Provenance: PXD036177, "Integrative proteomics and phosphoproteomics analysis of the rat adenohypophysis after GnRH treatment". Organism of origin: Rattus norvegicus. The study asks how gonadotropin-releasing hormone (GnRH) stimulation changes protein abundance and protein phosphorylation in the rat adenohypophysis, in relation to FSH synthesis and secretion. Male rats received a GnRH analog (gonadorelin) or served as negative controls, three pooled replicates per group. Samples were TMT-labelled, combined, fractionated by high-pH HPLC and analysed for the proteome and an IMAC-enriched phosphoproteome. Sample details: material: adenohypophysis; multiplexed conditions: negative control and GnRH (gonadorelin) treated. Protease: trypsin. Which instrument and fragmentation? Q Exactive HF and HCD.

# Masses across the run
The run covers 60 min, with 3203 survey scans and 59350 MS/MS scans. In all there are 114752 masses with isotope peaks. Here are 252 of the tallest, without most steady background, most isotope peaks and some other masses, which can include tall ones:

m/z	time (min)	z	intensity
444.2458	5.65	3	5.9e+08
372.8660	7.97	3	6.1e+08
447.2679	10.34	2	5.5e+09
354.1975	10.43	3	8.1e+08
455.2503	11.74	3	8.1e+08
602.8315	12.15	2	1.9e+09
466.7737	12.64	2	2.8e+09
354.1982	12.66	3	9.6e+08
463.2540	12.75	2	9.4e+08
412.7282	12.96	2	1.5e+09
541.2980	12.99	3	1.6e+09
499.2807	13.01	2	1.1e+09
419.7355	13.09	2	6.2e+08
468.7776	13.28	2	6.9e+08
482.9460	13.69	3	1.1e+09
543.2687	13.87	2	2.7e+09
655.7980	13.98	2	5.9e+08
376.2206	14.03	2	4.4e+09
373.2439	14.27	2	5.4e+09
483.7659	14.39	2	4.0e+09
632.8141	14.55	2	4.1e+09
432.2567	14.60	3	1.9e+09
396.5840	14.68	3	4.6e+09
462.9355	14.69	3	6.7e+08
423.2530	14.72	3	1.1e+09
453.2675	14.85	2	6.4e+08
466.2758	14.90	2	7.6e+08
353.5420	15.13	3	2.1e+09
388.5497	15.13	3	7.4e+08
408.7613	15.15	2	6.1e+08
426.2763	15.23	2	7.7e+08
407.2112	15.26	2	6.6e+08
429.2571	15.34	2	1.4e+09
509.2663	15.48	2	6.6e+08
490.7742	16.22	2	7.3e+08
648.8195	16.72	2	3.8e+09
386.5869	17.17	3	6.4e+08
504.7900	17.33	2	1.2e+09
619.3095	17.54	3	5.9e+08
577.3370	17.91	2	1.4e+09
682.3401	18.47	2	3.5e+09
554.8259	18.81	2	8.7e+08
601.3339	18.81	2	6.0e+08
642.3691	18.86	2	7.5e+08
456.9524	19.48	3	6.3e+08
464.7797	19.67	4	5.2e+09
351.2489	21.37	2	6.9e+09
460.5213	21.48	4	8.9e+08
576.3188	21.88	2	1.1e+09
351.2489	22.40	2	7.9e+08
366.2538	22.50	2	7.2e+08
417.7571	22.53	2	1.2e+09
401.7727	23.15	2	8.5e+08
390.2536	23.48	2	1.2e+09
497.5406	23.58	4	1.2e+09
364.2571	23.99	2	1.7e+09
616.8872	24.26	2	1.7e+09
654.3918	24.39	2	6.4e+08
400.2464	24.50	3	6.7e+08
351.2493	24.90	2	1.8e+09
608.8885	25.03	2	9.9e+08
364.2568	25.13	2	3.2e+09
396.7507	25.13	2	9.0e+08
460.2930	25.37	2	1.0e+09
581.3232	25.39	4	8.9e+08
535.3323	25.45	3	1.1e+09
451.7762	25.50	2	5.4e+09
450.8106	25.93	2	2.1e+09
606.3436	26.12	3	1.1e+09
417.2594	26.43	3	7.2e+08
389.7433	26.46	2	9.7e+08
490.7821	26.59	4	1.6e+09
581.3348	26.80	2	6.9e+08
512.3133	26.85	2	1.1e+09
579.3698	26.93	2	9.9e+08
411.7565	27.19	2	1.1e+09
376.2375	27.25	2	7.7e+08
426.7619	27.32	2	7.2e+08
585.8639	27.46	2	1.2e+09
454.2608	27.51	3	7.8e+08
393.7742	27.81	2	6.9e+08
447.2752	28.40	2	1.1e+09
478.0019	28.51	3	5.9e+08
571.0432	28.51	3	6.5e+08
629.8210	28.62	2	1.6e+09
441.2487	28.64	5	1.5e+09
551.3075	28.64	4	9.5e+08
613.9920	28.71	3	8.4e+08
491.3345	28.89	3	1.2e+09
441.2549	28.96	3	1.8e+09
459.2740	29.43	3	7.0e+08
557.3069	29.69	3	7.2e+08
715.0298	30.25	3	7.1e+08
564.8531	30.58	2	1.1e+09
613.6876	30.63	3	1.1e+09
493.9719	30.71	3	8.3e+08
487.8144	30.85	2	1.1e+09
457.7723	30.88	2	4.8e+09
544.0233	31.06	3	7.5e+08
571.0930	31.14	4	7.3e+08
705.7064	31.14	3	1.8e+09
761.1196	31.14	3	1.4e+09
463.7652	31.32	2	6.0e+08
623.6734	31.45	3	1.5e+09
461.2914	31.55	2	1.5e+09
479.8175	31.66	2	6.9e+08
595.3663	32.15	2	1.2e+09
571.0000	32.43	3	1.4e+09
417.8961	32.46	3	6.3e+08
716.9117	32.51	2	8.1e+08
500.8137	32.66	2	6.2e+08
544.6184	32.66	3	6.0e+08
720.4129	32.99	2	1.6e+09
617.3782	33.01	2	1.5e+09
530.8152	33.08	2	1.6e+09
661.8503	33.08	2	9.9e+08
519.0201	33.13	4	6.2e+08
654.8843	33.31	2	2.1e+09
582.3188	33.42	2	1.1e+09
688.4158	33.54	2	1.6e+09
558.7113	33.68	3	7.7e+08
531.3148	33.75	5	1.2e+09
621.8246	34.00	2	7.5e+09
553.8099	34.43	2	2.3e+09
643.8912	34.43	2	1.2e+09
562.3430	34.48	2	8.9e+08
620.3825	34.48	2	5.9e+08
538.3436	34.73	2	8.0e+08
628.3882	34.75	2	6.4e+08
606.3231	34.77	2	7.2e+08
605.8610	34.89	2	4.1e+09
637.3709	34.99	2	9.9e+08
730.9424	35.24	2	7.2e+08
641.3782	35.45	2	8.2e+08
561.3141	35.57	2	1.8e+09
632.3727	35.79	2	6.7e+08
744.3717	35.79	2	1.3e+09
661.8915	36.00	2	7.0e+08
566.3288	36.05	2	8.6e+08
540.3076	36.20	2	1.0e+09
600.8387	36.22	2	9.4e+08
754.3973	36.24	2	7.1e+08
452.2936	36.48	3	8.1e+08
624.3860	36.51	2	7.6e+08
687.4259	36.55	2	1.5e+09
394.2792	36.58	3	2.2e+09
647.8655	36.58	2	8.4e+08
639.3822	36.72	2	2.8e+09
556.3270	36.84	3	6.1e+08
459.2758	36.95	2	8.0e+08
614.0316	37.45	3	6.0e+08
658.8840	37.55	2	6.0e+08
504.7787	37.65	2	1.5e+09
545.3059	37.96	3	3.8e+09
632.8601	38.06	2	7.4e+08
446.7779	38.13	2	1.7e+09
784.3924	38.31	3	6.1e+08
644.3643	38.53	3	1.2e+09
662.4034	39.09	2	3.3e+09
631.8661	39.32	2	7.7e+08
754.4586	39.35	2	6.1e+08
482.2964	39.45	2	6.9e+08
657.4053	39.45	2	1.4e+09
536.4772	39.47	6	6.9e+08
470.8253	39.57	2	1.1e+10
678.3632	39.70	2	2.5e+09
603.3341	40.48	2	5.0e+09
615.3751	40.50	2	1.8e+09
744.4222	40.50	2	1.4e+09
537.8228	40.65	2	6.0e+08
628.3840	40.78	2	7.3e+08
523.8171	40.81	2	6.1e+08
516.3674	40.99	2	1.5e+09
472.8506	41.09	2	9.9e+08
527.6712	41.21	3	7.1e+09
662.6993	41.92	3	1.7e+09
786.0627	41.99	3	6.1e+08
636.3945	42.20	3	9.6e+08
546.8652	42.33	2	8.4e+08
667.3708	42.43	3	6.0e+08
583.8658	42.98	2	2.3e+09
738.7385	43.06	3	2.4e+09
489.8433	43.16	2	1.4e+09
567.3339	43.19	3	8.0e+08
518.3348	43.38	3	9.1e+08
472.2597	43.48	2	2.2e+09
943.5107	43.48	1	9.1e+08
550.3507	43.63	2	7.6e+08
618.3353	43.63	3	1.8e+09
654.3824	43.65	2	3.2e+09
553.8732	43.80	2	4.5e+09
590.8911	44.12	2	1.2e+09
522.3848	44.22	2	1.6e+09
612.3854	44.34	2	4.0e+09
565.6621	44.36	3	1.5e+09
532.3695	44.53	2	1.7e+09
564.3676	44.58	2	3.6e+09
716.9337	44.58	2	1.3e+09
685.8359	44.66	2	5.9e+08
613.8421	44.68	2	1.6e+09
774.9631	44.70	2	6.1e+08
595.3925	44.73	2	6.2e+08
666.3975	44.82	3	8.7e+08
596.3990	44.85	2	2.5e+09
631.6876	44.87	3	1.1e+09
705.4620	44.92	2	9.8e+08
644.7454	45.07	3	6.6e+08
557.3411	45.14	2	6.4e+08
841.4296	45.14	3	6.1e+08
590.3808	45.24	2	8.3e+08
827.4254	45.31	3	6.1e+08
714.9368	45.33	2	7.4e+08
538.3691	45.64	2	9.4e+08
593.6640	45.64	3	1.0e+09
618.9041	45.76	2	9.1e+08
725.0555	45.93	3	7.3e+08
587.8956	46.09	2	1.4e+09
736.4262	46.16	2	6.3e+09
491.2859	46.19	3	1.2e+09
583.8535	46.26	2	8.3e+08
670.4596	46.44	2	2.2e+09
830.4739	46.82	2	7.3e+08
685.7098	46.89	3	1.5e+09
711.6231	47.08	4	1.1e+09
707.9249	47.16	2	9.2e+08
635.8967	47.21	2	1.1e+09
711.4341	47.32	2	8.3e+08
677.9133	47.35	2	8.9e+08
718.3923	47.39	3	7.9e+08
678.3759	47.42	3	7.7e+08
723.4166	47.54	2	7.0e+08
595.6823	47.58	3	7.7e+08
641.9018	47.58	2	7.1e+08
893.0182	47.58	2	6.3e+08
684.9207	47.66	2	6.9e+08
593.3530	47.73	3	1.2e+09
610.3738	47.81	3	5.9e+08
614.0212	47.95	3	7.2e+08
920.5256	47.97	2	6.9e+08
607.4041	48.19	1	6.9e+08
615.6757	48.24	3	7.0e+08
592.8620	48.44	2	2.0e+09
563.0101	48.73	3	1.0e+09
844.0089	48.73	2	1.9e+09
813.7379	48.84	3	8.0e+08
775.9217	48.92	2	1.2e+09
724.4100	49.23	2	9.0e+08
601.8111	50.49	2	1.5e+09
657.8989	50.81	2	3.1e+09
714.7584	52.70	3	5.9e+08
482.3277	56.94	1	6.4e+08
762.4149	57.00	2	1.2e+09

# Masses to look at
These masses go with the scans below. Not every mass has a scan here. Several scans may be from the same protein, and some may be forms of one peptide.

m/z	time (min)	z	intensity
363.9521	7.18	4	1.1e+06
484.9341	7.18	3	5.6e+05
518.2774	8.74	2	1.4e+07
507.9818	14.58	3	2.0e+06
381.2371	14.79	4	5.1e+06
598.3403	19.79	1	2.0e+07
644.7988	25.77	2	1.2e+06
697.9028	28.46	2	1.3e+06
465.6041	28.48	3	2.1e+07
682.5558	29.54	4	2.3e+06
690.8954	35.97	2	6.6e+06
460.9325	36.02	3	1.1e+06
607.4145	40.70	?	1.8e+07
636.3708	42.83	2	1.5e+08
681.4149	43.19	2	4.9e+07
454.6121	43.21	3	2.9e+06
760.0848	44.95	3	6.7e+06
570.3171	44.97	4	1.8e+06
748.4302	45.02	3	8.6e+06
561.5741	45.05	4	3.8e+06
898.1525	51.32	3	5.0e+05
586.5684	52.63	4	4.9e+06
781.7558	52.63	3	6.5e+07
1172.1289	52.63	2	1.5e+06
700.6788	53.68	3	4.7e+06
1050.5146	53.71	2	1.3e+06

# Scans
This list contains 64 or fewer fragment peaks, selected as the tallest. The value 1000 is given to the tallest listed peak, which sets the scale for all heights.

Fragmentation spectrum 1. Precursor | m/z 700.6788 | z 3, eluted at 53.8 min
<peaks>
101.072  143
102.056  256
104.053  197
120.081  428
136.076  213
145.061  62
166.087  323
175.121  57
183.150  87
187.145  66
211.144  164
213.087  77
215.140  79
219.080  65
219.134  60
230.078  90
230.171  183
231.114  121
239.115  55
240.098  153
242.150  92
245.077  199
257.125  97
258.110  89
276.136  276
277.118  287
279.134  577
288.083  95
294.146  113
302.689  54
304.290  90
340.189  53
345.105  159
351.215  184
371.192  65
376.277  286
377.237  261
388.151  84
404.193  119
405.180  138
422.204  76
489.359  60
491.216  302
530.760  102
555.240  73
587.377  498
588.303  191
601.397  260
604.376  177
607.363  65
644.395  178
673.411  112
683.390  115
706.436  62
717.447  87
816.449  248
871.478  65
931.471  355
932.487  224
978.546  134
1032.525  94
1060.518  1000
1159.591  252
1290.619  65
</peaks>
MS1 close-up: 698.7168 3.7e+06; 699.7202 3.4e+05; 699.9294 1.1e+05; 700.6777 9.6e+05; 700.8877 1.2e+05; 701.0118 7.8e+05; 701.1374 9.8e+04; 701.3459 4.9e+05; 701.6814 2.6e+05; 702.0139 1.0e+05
Candidate peptides:
1) (+229.16)-FPLGGDDEVMSSTLQQF | very high, 99%
Fragment assignments: {"y1": 166.087, "y2": 294.146, "y3": 422.204, "b1": 377.237, "b3": 587.377, "b4": 644.395, "b6": 816.449, "b7": 931.471, "b8": 1060.518, "b9": 1159.591, "b10": 1290.619, "y2-H2O": 276.136, "y2-NH3": 277.118, "y3-H2O": 404.193, "y3-NH3": 405.180, "a8": 1032.525, "int. PL-CO": 183.150, "int. TL-CO": 187.145, "int. PL": 211.144, "int. TL": 215.140, "int. MS": 219.080, "int. GGD": 230.078, "int. VM": 231.114, "int. LQ": 242.150, "int. DE": 245.077, "int. QQ": 257.125, "int. GDD": 288.083, "int. GGDD": 345.105, "int. PLGGDD": 555.240, "immonium Q": 101.072, "immonium E": 102.056, "immonium M": 104.053, "immonium F": 120.081, "cleaved tag": 230.171}

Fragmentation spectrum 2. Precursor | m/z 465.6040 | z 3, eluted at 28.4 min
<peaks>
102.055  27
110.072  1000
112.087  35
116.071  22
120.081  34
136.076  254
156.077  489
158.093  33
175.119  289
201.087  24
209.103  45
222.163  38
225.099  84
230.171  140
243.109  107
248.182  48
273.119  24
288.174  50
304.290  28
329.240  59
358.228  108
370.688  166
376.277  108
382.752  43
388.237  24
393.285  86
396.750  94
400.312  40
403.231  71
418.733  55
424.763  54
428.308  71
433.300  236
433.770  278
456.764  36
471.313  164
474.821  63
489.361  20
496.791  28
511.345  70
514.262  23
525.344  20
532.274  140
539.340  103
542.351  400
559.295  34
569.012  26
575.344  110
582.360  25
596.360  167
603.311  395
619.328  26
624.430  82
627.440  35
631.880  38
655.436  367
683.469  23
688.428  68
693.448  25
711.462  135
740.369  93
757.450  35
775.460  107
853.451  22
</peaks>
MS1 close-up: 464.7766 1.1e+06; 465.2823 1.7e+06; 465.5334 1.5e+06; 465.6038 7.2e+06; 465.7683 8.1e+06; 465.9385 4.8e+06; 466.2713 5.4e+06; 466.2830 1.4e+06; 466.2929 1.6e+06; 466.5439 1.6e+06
Candidate peptides:
1) (+229.16)-QIALHAELDR | very high, 99%
Fragment assignments: {"y1": 175.119, "y3": 403.231, "y4": 532.274, "y5": 603.311, "y6": 740.369, "y6++": 370.688, "y7": 853.451, "b1": 358.228, "b2": 471.313, "b3": 542.351, "b4": 655.436, "b5++": 396.750, "b7++": 496.791, "y1-NH3": 158.093, "y2-NH3": 273.119, "y4-H2O": 514.262, "b5-NH3++": 388.237, "a4": 627.440, "int. AE": 201.087, "int. HA": 209.103, "immonium E": 102.055, "immonium H": 110.072, "immonium R-NH3": 112.087, "cleaved tag": 230.171}

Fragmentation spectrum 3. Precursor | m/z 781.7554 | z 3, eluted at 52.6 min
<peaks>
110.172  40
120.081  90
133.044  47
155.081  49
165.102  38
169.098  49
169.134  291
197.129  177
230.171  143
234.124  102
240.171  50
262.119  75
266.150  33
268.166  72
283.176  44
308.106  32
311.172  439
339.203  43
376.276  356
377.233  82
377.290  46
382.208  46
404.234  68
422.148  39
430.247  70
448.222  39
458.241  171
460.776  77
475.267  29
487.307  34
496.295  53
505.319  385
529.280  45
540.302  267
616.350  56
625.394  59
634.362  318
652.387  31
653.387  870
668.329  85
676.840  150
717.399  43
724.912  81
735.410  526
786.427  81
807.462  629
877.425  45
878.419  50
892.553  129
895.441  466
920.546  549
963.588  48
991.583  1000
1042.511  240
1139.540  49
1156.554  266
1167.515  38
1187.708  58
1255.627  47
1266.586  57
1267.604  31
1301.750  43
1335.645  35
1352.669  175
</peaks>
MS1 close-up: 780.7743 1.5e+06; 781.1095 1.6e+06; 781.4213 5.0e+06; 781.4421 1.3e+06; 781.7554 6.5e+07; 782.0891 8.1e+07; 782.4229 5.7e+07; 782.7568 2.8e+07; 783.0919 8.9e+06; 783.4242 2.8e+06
Candidate peptides:
1) (+229.16)-FYLPGLAPVNFC(+57.02)TEEK(+229.16) | very high, 99%
Fragment assignments: {"y1": 376.276, "y2": 505.319, "y3": 634.362, "y4": 735.410, "y5": 895.441, "y5++": 448.222, "y6": 1042.511, "y7": 1156.554, "y8": 1255.627, "y9": 1352.669, "y9++": 676.840, "b2": 540.302, "b3": 653.387, "b5": 807.462, "b6": 920.546, "b7": 991.583, "b9": 1187.708, "b10": 1301.750, "y2-H2O": 487.307, "y3-H2O": 616.350, "y4-H2O": 717.399, "y5-H2O": 877.425, "y5-NH3": 878.419, "y9-NH3": 1335.645, "y9-NH3++": 668.329, "a3": 625.394, "a6": 892.553, "a7": 963.588, "int. PG": 155.081, "int. AP": 169.098, "int. PV-CO": 169.134, "int. PV": 197.129, "int. NF-CO": 234.124, "int. NF": 262.119, "int. LPG": 268.166, "int. FC(+57.02)": 308.106, "int. PVN": 311.172, "int. PGLA": 339.203, "int. APVN": 382.208, "int. NFC(+57.02)": 422.148, "int. PVNF": 458.241, "immonium F": 120.081, "immonium C(cam)": 133.044, "cleaved tag": 230.171}

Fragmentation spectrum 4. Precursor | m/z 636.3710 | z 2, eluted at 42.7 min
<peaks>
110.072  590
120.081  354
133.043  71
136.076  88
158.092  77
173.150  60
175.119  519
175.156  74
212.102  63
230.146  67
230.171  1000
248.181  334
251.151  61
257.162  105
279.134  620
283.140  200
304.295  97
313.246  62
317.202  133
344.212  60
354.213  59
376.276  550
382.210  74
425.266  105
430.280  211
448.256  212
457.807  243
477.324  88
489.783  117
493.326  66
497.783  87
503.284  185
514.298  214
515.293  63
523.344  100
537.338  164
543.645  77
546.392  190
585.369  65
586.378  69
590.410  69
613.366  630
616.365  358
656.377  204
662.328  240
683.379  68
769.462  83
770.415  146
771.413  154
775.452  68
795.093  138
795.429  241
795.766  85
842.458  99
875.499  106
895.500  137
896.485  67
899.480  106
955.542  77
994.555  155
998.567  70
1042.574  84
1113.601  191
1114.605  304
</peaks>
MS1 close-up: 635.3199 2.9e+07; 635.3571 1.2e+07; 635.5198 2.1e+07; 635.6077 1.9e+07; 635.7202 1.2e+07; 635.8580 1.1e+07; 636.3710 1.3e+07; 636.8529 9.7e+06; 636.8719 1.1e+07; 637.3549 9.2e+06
Candidate peptides:
1) (+229.16)-SWIPEGVVR | very high, 99%
Fragment assignments: {"y1": 175.119, "y4": 430.280, "y6": 656.377, "y7": 769.462, "y8": 955.542, "b1": 317.202, "b2": 503.284, "b3": 616.365, "b5": 842.458, "b6": 899.480, "b7": 998.567, "y1-NH3": 158.092, "y2-NH3": 257.162, "cleaved tag": 230.171}

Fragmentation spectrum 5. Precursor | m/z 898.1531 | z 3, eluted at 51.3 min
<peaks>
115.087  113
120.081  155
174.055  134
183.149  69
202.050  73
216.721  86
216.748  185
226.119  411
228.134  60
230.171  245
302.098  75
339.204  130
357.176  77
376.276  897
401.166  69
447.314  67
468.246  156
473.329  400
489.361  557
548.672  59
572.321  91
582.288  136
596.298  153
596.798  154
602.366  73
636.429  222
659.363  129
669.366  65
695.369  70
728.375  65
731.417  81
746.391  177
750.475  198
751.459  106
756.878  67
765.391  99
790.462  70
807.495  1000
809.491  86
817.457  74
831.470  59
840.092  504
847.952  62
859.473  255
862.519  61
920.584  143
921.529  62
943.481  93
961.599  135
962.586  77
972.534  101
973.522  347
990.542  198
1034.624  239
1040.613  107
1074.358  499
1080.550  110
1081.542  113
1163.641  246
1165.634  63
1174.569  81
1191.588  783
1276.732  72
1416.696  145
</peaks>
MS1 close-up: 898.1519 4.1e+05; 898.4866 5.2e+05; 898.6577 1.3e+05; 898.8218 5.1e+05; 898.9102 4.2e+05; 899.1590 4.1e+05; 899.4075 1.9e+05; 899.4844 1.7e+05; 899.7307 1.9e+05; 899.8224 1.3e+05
Candidate peptides:
1) (+229.16)-VNESSLNW(+31.99)PQLENIGNFIK(+229.16) | high, 90%
Fragment assignments: {"y1": 376.276, "y2": 489.361, "y3": 636.429, "y4": 750.475, "y5": 807.495, "y6": 920.584, "y7": 1034.624, "y9": 1276.732, "b3": 572.321, "b4": 659.363, "b5": 746.391, "b6": 859.473, "b7": 973.522, "b8": 1191.588, "b10": 1416.696, "y5-NH3": 790.462, "b5-H2O": 728.375, "b8-NH3": 1174.569, "int. PQ": 226.119, "int. LN": 228.134, "int. PQL": 339.204, "int. LEN": 357.176, "int. PQLE": 468.246, "int. PQLEN": 582.288, "immonium F": 120.081, "cleaved tag": 230.171}

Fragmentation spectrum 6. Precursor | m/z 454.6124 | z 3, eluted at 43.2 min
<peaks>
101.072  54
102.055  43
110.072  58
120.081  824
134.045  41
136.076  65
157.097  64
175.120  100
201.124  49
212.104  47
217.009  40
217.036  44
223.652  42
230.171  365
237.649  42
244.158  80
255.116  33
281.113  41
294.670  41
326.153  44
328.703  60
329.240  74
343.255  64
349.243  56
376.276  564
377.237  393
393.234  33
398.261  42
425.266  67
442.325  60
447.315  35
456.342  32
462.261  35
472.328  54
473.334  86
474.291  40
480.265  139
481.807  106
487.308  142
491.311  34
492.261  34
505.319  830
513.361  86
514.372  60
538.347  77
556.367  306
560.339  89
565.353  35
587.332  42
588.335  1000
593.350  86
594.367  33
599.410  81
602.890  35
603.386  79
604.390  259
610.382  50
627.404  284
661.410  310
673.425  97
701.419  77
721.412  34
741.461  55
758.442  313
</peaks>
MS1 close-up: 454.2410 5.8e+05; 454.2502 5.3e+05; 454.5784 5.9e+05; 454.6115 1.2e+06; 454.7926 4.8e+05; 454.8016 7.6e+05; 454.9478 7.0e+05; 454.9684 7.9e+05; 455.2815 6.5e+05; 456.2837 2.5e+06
Candidate peptides:
1) (+229.16)-FPNIGVEK(+229.16) | very high, 99%
Fragment assignments: {"y1": 376.276, "y2": 505.319, "y3": 604.390, "y4": 661.410, "b1": 377.237, "b2": 474.291, "b3": 588.335, "b4": 701.419, "b5": 758.442, "y2-H2O": 487.308, "y2-H2O++": 244.158, "a1": 349.243, "a3": 560.339, "a4": 673.425, "int. GV": 157.097, "int. PN": 212.104, "immonium E": 102.055, "immonium F": 120.081, "cleaved tag": 230.171}

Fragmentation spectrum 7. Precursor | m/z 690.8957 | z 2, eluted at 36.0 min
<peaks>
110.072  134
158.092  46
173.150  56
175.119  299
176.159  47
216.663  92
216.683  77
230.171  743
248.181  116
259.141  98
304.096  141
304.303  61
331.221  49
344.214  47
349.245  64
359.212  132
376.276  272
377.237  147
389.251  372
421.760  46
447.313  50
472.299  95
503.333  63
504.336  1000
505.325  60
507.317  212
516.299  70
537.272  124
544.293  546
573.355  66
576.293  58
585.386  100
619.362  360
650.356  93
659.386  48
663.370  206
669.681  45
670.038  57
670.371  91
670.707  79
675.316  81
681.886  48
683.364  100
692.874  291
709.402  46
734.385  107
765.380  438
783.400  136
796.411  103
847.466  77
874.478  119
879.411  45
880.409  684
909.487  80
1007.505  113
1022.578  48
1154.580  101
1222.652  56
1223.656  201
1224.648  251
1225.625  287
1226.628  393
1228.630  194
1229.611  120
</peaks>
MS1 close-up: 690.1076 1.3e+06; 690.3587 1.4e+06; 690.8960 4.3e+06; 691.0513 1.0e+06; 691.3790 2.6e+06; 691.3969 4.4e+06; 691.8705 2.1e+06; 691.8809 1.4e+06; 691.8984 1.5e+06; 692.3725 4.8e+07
Candidate peptides:
1) (+229.16)-ELLSSDMK(+229.16) | high, 90%
Fragment assignments: {"y1": 376.276, "y2": 507.317, "y5": 796.411, "y6": 909.487, "y7": 1022.578, "b1": 359.212, "b2": 472.299, "b3": 585.386, "b6": 874.478, "a1": 331.221, "prec-H2O++": 681.886, "cleaved tag": 230.171}

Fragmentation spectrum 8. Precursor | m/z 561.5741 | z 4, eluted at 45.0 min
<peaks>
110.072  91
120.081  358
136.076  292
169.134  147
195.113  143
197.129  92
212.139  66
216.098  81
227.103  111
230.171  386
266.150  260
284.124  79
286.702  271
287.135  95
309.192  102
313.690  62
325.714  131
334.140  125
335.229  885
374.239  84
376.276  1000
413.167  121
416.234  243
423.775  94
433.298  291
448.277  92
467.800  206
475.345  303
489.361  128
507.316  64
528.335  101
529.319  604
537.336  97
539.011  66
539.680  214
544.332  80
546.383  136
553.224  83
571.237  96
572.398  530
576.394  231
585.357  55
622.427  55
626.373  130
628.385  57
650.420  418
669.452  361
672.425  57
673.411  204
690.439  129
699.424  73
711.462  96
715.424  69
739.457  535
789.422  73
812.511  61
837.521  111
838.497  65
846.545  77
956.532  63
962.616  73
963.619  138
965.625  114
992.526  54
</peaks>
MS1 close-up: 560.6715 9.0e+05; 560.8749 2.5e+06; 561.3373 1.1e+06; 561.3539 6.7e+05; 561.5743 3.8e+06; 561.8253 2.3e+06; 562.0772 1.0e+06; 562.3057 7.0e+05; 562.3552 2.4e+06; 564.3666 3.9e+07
Candidate peptides:
1) (+229.16)-ADIPLPEGEASPPAPPVK(+229.16) | very high, 99%
Fragment assignments: {"y1": 376.276, "y2": 475.345, "y3": 572.398, "y3++": 286.702, "y4": 669.452, "y4++": 335.229, "y7++": 467.800, "b2": 416.234, "b3": 529.319, "b4": 626.373, "b5": 739.457, "a5": 711.462, "int. PV-CO": 169.134, "int. PP": 195.113, "int. PV": 197.129, "int. PE": 227.103, "int. PPA": 266.150, "int. PEG": 284.124, "int. PEGE": 413.167, "int. PEGEAS": 571.237, "cleaved tag": 230.171}
Looks chimeric with: (+229.16)-HLGLPVFNTVK(+229.16) (3+, m/z 561.69): b3 537.336, y3 576.394, b4 650.420, y4 690.439, b6 846.545

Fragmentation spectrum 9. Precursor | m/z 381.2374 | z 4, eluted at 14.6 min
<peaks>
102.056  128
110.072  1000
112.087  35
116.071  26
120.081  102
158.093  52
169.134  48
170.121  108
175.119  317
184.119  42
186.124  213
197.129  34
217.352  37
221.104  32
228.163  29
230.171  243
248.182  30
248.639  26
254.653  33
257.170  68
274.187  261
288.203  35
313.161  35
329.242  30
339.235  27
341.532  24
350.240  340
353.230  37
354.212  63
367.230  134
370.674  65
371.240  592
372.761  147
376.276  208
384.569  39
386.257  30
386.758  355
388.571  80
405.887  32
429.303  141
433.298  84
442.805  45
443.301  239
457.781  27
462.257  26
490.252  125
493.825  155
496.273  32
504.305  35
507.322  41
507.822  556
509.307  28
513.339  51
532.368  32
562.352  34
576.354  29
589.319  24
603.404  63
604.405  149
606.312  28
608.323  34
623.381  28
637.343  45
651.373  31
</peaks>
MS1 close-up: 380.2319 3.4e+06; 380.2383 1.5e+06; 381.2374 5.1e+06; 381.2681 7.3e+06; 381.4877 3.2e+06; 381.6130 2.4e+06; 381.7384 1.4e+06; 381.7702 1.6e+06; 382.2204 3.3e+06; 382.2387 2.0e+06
Candidate peptides:
1) (+229.16)-K(+229.16)NAIEHPVR | very high, 99%
Fragment assignments: {"y1": 175.119, "y2": 274.187, "y3": 371.240, "y3++": 186.124, "y4++": 254.653, "y5": 637.343, "b3++": 386.758, "b4++": 443.301, "b5++": 507.822, "b6++": 576.354, "b6+++": 384.569, "y1-NH3": 158.093, "y3-H2O": 353.230, "y3-NH3": 354.212, "int. PV-CO": 169.134, "int. PV": 197.129, "immonium E": 102.056, "immonium H": 110.072, "immonium R-NH3": 112.087, "cleaved tag": 230.171}

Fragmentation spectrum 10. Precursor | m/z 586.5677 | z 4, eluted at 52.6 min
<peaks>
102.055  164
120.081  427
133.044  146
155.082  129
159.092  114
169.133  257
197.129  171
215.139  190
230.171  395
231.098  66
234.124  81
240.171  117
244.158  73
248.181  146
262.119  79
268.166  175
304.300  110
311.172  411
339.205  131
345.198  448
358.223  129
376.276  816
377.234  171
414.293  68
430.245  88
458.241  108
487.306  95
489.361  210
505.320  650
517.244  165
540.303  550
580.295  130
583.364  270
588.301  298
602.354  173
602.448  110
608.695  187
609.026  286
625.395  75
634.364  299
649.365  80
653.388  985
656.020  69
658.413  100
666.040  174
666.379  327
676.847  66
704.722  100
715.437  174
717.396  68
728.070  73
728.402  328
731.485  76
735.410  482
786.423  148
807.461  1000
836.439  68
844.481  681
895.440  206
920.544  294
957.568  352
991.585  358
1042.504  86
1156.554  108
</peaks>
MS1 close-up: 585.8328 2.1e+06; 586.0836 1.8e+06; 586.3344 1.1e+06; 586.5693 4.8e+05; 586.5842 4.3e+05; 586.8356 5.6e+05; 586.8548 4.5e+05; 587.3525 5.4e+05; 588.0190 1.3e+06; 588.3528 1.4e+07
Same neutral mass as scan 3, at another charge and at about the same time. Recurring here: scan 3's y1, y2, y3, y4, y5, y6, y7 and y9++.
Candidate peptides:
1) (+229.16)-FYLPGLAPVNFC(+57.02)TEEK(+229.16) | very high, 99%
Fragment assignments: {"y1": 376.276, "y2": 505.320, "y3": 634.364, "y4": 735.410, "y5": 895.440, "y6": 1042.504, "y7": 1156.554, "y9++": 676.847, "b2": 540.303, "b3": 653.388, "b5": 807.461, "b6": 920.544, "b7": 991.585, "y2-H2O": 487.306, "y2-H2O++": 244.158, "y4-H2O": 717.396, "a3": 625.395, "int. PG": 155.082, "int. PV-CO": 169.133, "int. PV": 197.129, "int. TE": 231.098, "int. NF-CO": 234.124, "int. NF": 262.119, "int. LPG": 268.166, "int. PVN": 311.172, "int. PGLA": 339.205, "int. PVNF": 458.241, "immonium E": 102.055, "immonium F": 120.081, "immonium C(cam)": 133.044, "cleaved tag": 230.171}

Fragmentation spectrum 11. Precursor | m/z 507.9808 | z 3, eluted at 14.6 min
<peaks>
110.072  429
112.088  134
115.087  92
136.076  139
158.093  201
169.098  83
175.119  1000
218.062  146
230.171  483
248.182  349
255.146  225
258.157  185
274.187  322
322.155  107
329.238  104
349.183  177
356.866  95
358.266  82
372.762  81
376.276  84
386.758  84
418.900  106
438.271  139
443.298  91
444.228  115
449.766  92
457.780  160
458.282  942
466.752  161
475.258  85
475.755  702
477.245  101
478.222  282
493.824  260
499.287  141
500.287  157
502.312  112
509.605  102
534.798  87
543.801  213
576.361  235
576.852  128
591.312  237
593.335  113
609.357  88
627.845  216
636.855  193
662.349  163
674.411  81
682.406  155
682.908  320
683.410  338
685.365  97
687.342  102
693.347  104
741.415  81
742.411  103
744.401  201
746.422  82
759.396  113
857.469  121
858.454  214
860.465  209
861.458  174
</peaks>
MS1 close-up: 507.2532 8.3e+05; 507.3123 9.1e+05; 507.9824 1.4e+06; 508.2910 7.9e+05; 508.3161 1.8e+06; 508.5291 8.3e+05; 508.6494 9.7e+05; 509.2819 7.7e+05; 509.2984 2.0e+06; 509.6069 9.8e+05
Same neutral mass as scan 9, at another charge and at about the same time. The peaks in common include scan 9's b3++, b4++, y1 and y2.
Candidate peptides:
1) (+229.16)-K(+229.16)NAIEHPVR | very high, 98%
Fragment assignments: {"y1": 175.119, "y2": 274.187, "b3++": 386.758, "b4++": 443.298, "b8++": 674.411, "y1-NH3": 158.093, "int. IEHP": 477.245, "immonium H": 110.072, "immonium R-NH3": 112.088, "cleaved tag": 230.171}

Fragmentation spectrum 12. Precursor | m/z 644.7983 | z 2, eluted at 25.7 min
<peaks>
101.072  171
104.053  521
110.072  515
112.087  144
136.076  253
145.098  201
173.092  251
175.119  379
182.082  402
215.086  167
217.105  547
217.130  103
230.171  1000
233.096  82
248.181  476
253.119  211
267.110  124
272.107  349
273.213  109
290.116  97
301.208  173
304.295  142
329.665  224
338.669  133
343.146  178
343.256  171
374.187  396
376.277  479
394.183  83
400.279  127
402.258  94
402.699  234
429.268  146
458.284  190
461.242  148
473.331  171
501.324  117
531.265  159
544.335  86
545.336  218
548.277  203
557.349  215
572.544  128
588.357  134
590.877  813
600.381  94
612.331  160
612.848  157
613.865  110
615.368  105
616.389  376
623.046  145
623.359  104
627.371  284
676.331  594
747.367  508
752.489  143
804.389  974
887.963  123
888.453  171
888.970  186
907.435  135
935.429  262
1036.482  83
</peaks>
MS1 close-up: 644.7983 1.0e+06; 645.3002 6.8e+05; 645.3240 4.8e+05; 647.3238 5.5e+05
Candidate peptides:
1) (+229.16)-C(+57.02)ASQAGMTAY | very high, 98%
Fragment assignments: {"y1": 182.082, "y2": 253.119, "b2": 461.242, "b3": 548.277, "b4": 676.331, "b5": 747.367, "b6": 804.389, "b7": 935.429, "b8": 1036.482, "a7": 907.435, "int. GMT-H2O": 272.107, "int. GMT": 290.116, "immonium Q": 101.072, "immonium M": 104.053, "immonium Y": 136.076, "cleaved tag": 230.171}

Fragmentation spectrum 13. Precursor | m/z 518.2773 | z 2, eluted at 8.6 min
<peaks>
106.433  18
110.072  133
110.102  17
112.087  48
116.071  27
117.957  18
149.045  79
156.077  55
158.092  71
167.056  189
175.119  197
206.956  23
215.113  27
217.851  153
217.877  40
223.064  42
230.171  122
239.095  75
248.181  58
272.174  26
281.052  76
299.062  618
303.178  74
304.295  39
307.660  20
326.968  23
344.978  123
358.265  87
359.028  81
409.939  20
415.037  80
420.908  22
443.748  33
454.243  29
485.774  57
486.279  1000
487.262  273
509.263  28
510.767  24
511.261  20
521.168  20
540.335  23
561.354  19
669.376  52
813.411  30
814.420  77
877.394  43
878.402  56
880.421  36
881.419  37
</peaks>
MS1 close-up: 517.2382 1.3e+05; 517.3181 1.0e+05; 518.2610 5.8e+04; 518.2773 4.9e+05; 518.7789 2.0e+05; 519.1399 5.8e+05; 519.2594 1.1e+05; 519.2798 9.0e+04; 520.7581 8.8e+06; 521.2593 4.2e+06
Candidate peptides: no peptide assigned

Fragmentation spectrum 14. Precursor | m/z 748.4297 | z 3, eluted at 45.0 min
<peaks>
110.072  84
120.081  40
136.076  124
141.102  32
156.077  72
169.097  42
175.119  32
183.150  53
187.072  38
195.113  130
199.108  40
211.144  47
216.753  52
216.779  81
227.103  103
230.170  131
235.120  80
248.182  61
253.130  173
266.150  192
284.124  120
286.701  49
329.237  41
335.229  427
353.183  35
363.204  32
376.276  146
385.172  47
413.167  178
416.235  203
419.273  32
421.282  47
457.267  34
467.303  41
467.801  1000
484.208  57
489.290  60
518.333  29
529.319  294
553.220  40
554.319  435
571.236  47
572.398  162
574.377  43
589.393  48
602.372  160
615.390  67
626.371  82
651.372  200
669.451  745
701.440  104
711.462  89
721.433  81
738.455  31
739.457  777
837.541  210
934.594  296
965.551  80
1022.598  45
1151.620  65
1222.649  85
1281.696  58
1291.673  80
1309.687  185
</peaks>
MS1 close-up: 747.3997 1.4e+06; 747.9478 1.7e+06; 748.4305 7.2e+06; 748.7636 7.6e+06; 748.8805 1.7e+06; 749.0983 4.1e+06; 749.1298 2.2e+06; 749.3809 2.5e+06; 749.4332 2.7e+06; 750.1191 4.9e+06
Same neutral mass as scan 8, in a different charge state and at about the same time. Recurring here: that scan's b4, b5, y1, y3, y3++, y4, y4++ and y7++.
Candidate peptides:
1) (+229.16)-ADIPLPEGEASPPAPPVK(+229.16) | very high, 99%
Fragment assignments: {"y1": 376.276, "y3": 572.398, "y3++": 286.701, "y4": 669.451, "y4++": 335.229, "y6": 837.541, "y6++": 419.273, "y7": 934.594, "y7++": 467.801, "b2": 416.235, "b3": 529.319, "b4": 626.371, "b5": 739.457, "b7": 965.551, "b9": 1151.620, "b10": 1222.649, "b11": 1309.687, "b11-H2O": 1291.673, "a5": 711.462, "a11": 1281.696, "int. PA-CO": 141.102, "int. PA": 169.097, "int. IP-CO": 183.150, "int. EG": 187.072, "int. PP": 195.113, "int. PE-CO": 199.108, "int. IP": 211.144, "int. PE": 227.103, "int. PPA": 266.150, "int. PEG": 284.124, "int. ASPP": 353.183, "int. PPAP": 363.204, "int. EASP": 385.172, "int. PEGE": 413.167, "int. IPLP": 421.282, "int. PEGEA": 484.208, "int. PEGEAS": 571.236, "cleaved tag": 230.170}

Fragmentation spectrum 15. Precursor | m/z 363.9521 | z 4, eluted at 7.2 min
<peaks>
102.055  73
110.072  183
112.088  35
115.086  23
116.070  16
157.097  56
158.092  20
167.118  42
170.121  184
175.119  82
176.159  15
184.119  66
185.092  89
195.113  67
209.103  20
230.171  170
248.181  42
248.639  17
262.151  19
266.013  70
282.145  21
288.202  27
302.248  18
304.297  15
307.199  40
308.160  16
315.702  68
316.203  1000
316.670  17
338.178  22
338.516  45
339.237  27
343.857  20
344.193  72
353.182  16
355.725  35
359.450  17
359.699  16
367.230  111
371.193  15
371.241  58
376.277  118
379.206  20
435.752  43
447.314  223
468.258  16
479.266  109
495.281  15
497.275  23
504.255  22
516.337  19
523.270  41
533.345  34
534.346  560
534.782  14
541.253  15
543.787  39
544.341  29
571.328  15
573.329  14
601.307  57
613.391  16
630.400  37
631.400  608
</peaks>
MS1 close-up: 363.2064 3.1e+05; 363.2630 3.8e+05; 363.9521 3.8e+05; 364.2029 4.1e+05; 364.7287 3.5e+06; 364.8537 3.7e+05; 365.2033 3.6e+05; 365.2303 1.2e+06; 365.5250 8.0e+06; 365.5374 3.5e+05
Candidate peptides:
1) (+229.16)-HESLRPGGQSR | very high, 99%
Fragment assignments: {"y1": 175.119, "y2": 262.151, "y5": 504.255, "y6": 601.307, "y7++": 379.206, "y8++": 435.752, "y9++": 479.266, "y10++": 543.787, "b1": 367.230, "b1++": 184.119, "b2++": 248.639, "y1-NH3": 158.092, "y10-H2O++": 534.782, "a1": 339.237, "prec-H2O++++": 359.450, "prec-NH3++++": 359.699, "immonium E": 102.055, "immonium H": 110.072, "immonium R-NH3": 112.088, "cleaved tag": 230.171}

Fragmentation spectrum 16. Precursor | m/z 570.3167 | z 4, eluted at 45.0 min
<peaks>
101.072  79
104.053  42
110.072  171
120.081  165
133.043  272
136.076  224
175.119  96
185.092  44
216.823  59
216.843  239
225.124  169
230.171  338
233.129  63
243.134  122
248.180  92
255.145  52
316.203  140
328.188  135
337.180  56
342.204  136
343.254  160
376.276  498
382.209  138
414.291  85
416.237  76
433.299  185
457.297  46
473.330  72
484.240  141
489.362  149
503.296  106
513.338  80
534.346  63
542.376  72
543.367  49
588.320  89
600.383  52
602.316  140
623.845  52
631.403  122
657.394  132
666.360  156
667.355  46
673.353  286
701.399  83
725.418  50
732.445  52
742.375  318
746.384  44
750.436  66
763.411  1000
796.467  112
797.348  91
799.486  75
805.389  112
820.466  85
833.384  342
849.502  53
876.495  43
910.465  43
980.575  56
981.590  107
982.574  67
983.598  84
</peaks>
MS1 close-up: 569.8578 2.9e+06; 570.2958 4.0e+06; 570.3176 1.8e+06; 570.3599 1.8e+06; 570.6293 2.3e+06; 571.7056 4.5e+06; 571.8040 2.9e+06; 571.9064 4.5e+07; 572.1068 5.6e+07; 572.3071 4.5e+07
Candidate peptides:
1) (+229.16)-EQTLISMPYHVC(+57.02)TLK(+229.16) | very high, 99%
Fragment assignments: {"y1": 376.276, "y2": 489.362, "y4": 750.436, "y5": 849.502, "y8++": 623.845, "y8+++": 416.237, "b3": 588.320, "b4": 701.399, "b5-H2O": 796.467, "immonium Q": 101.072, "immonium M": 104.053, "immonium H": 110.072, "immonium C(cam)": 133.043, "immonium Y": 136.076, "cleaved tag": 230.171}

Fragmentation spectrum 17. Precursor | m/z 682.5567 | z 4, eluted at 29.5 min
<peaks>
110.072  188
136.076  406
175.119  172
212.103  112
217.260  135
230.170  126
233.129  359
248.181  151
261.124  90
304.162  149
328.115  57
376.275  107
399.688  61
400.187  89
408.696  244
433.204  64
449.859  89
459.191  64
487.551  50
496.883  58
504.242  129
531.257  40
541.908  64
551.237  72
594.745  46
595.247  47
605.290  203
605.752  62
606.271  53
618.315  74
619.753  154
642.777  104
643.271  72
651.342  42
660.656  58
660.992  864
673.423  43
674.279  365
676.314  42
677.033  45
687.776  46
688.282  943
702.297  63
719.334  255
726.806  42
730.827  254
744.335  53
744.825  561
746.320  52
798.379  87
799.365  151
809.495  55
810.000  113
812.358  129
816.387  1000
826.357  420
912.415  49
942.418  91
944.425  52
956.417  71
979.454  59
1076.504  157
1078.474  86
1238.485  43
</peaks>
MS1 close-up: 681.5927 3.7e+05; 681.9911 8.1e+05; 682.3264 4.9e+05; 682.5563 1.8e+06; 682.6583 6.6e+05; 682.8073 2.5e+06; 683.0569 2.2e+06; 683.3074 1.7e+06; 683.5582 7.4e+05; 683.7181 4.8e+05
Candidate peptides:
1) (+229.16)-IC(+57.02)DC(+57.02)YHC(+57.02)HIYPYPNTAEER | very high, 99%
Fragment assignments: {"y1": 175.119, "y2": 304.162, "y3": 433.204, "y4": 504.242, "y5": 605.290, "y6": 719.334, "y7": 816.387, "y7++": 408.696, "y8": 979.454, "y9": 1076.504, "b3": 618.315, "b6": 1078.474, "b7++": 619.753, "b8++": 688.282, "b8+++": 459.191, "b9++": 744.825, "b9+++": 496.883, "b10++": 826.357, "b10+++": 551.237, "b12++": 956.417, "y7-H2O": 798.379, "y7-NH3": 799.365, "y7-H2O++": 399.688, "y7-NH3++": 400.187, "int. PN": 212.103, "int. YP-CO": 233.129, "int. YP": 261.124, "immonium H": 110.072, "immonium Y": 136.076, "cleaved tag": 230.170}

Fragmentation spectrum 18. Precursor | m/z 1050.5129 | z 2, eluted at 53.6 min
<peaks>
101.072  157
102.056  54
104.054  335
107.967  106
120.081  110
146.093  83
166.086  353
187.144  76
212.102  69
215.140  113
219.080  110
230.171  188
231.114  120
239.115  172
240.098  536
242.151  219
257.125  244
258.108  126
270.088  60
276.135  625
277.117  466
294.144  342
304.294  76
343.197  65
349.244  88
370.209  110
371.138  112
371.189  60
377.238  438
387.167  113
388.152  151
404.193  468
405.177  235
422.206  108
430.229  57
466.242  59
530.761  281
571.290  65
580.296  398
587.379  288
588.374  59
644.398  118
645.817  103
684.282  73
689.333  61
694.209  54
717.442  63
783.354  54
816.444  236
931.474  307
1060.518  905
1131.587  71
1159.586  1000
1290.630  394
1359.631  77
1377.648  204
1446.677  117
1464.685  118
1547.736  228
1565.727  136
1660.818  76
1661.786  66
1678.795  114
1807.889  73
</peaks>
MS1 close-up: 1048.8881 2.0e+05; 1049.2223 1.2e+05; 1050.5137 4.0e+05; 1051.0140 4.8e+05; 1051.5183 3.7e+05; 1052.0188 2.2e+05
Same neutral mass as scan 1, at another charge and at about the same time. The peaks in common include scan 1's b6, b7, b8, b9, b10, y1, y2 and y3.
Candidate peptides:
1) (+229.16)-FPLGGDDEVMSSTLQQF | very high, 99%
Fragment assignments: {"y1": 166.086, "y2": 294.144, "y3": 422.206, "b1": 377.238, "b3": 587.379, "b4": 644.398, "b6": 816.444, "b7": 931.474, "b8": 1060.518, "b9": 1159.586, "b10": 1290.630, "b11": 1377.648, "b12": 1464.685, "b13": 1565.727, "b14": 1678.795, "y2-H2O": 276.135, "y2-NH3": 277.117, "y3-H2O": 404.193, "y3-NH3": 405.177, "b11-H2O": 1359.631, "b12-H2O": 1446.677, "b13-H2O": 1547.736, "b14-H2O": 1660.818, "a1": 349.244, "a9": 1131.587, "int. TL-CO": 187.144, "int. TL": 215.140, "int. MS": 219.080, "int. VM": 231.114, "int. LQ": 242.151, "int. QQ": 257.125, "int. TLQ": 343.197, "int. LQQ": 370.209, "int. STLQ": 430.229, "immonium Q": 101.072, "immonium E": 102.056, "immonium M": 104.054, "immonium F": 120.081, "cleaved tag": 230.171}

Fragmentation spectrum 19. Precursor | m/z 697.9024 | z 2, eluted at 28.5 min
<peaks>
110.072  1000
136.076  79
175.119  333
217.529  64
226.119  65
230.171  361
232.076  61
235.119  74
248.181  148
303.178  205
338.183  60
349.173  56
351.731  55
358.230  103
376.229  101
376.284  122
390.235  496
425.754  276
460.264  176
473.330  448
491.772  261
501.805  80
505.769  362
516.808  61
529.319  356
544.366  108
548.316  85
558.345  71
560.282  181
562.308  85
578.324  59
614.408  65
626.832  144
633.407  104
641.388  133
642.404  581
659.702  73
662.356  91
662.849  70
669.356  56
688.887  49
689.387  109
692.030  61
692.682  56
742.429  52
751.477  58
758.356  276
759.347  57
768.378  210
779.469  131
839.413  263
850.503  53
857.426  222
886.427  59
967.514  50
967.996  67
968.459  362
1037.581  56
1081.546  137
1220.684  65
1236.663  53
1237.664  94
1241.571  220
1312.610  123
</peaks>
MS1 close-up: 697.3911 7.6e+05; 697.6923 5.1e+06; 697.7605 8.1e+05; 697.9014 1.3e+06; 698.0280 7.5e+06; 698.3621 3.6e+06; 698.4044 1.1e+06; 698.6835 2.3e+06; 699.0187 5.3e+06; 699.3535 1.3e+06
Candidate peptides:
1) (+229.16)-QIALHAELDR | low, 40%
Fragment assignments: {"y1": 175.119, "y9": 1037.581, "b1": 358.230, "b9": 1220.684, "prec-H2O++": 688.887, "prec-NH3++": 689.387, "immonium H": 110.072, "cleaved tag": 230.171}
Looks chimeric with: (+229.16)-IGELHAC(+57.02)IEAAHQEQR (3+, m/z 697.69): y2 303.178, b3 529.319, y4 560.282, b4 642.404, y6 768.378, y7 839.413, b6 850.503, y8 968.459, y10 1241.571, y11 1312.610

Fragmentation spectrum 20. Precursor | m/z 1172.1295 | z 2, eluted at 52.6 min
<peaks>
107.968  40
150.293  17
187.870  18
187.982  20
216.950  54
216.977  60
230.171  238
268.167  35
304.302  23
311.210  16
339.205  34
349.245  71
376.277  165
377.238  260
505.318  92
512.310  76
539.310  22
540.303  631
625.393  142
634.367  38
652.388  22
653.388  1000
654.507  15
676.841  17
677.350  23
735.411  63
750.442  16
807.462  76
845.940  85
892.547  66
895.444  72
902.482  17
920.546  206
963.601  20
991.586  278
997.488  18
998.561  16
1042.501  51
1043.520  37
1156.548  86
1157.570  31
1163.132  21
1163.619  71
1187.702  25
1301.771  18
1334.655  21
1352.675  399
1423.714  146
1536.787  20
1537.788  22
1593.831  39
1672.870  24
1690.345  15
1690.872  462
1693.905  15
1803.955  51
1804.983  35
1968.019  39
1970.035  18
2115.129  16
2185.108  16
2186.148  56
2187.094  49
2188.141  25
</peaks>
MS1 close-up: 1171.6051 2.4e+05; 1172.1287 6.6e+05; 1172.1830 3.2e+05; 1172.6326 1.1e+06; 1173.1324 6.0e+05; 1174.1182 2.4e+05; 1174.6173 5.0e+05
The same neutral mass as scan 3, in a different charge state and at about the same time. The peaks in common include that scan's y2, y3, y4, y5, y6, y7, y9 and y9++.
Candidate peptides:
1) (+229.16)-FYLPGLAPVNFC(+57.02)TEEK(+229.16) | very high, 99%
Fragment assignments: {"y1": 376.277, "y2": 505.318, "y3": 634.367, "y4": 735.411, "y5": 895.444, "y6": 1042.501, "y7": 1156.548, "y9": 1352.675, "y9++": 676.841, "y10": 1423.714, "y11": 1536.787, "y12": 1593.831, "y13": 1690.872, "y13++": 845.940, "y14": 1803.955, "y14++": 902.482, "b1": 377.238, "b2": 540.303, "b3": 653.388, "b4": 750.442, "b5": 807.462, "b6": 920.546, "b7": 991.586, "b9": 1187.702, "y9-H2O": 1334.655, "y13-H2O": 1672.870, "a1": 349.245, "a2": 512.310, "a3": 625.393, "a6": 892.547, "prec-H2O++": 1163.132, "prec-NH3++": 1163.619, "int. LPG": 268.167, "int. PGLA": 339.205, "cleaved tag": 230.171, "y11 M+1": 1537.788}

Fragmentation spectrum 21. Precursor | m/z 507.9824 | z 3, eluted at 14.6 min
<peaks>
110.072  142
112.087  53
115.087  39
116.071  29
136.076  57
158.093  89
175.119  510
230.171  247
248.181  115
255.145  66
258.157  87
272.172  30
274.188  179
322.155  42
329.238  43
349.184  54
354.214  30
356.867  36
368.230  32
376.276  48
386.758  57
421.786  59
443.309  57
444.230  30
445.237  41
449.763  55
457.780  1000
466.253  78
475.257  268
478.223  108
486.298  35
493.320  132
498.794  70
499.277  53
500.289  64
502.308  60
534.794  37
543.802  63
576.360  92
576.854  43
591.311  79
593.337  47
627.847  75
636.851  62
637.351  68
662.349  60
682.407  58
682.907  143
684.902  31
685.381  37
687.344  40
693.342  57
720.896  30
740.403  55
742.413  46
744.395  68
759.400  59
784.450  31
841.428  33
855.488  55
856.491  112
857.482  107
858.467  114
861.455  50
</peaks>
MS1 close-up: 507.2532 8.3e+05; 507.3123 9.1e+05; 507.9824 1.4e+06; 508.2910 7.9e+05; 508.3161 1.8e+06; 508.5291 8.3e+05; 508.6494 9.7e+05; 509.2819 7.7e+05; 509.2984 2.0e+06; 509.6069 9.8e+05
The same precursor as scan 11 and at about the same time. Recurring here: scan 11's b3++, y1 and y2.
Candidate peptides:
1) (+229.16)-K(+229.16)NAIEHPVR | very high, 99%
Fragment assignments: {"y1": 175.119, "y2": 274.188, "b3++": 386.758, "y1-NH3": 158.093, "y3-NH3": 354.214, "prec-NH3+++": 502.308, "immonium H": 110.072, "immonium R-NH3": 112.087, "cleaved tag": 230.171}

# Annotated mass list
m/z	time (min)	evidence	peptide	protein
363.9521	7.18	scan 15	(+229.16)-HESLRPGGQSR	Appl1
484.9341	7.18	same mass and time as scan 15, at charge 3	(+229.16)-HESLRPGGQSR	Appl1
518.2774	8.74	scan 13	unknown	-
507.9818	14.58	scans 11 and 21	(+229.16)-K(+229.16)NAIEHPVR	Tm9sf2
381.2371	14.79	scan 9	(+229.16)-K(+229.16)NAIEHPVR	Tm9sf2
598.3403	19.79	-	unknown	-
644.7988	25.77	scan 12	(+229.16)-C(+57.02)ASQAGMTAY	Cnn3
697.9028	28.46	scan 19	(+229.16)-QIALHAELDR (only a guess)	Appl1, if the peptide is right
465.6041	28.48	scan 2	(+229.16)-QIALHAELDR	Appl1
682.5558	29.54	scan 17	(+229.16)-IC(+57.02)DC(+57.02)YHC(+57.02)HIYPYPNTAEER	Atp6v0a2
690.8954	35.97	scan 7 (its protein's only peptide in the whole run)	(+229.16)-ELLSSDMK(+229.16)	Riox2 (rests on one peptide)
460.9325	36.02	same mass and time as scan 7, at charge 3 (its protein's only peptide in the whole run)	(+229.16)-ELLSSDMK(+229.16)	Riox2 (rests on one peptide)
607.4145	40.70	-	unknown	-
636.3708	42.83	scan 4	(+229.16)-SWIPEGVVR	Rab27a
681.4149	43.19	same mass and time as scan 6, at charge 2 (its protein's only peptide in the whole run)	(+229.16)-FPNIGVEK(+229.16)	Adam10 (rests on one peptide)
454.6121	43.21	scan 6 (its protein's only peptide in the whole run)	(+229.16)-FPNIGVEK(+229.16)	Adam10 (rests on one peptide)
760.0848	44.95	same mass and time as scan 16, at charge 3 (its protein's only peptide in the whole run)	(+229.16)-EQTLISMPYHVC(+57.02)TLK(+229.16)	Sec63 (rests on one peptide)
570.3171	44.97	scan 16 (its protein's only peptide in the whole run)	(+229.16)-EQTLISMPYHVC(+57.02)TLK(+229.16)	Sec63 (rests on one peptide)
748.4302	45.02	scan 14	(+229.16)-ADIPLPEGEASPPAPPVK(+229.16)	Atp6v0a2
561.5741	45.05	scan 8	(+229.16)-ADIPLPEGEASPPAPPVK(+229.16)	Atp6v0a2
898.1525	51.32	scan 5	(+229.16)-VNESSLNW(+31.99)PQLENIGNFIK(+229.16)	Cnn3
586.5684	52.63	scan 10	(+229.16)-FYLPGLAPVNFC(+57.02)TEEK(+229.16)	Tm9sf2
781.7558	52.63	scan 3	(+229.16)-FYLPGLAPVNFC(+57.02)TEEK(+229.16)	Tm9sf2
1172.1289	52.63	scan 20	(+229.16)-FYLPGLAPVNFC(+57.02)TEEK(+229.16)	Tm9sf2
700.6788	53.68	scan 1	(+229.16)-FPLGGDDEVMSSTLQQF	Appl1
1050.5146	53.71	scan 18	(+229.16)-FPLGGDDEVMSSTLQQF	Appl1

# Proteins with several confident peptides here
- Scans 1, 2, 15 and 18: 3 peptides of Adaptor protein, phosphotyrosine interacting with PH domain and leucine zipper 1 (Appl1, A0ABK0M7T7). These scans cover residues 73-89, 408-418 and 636-645 of its 720 residues. Scan 19 may belong here too.
- Scans 3, 9, 10, 11, 20 and 21: 2 peptides of Transmembrane 9 superfamily member 2 (Tm9sf2, Q66HG5). These scans cover residues 36-51 and 495-503 of its 663 residues.
- Scans 5 and 12: 2 peptides of Calponin-3 (Cnn3, P37397). These scans cover residues 73-91 and 173-182 of its 330 residues.
- Scans 8, 14 and 17: 2 peptides of V-type proton ATPase subunit a (Atp6v0a2, Q2I6B1). These scans cover residues 75-92 and 241-259 of its 856 residues.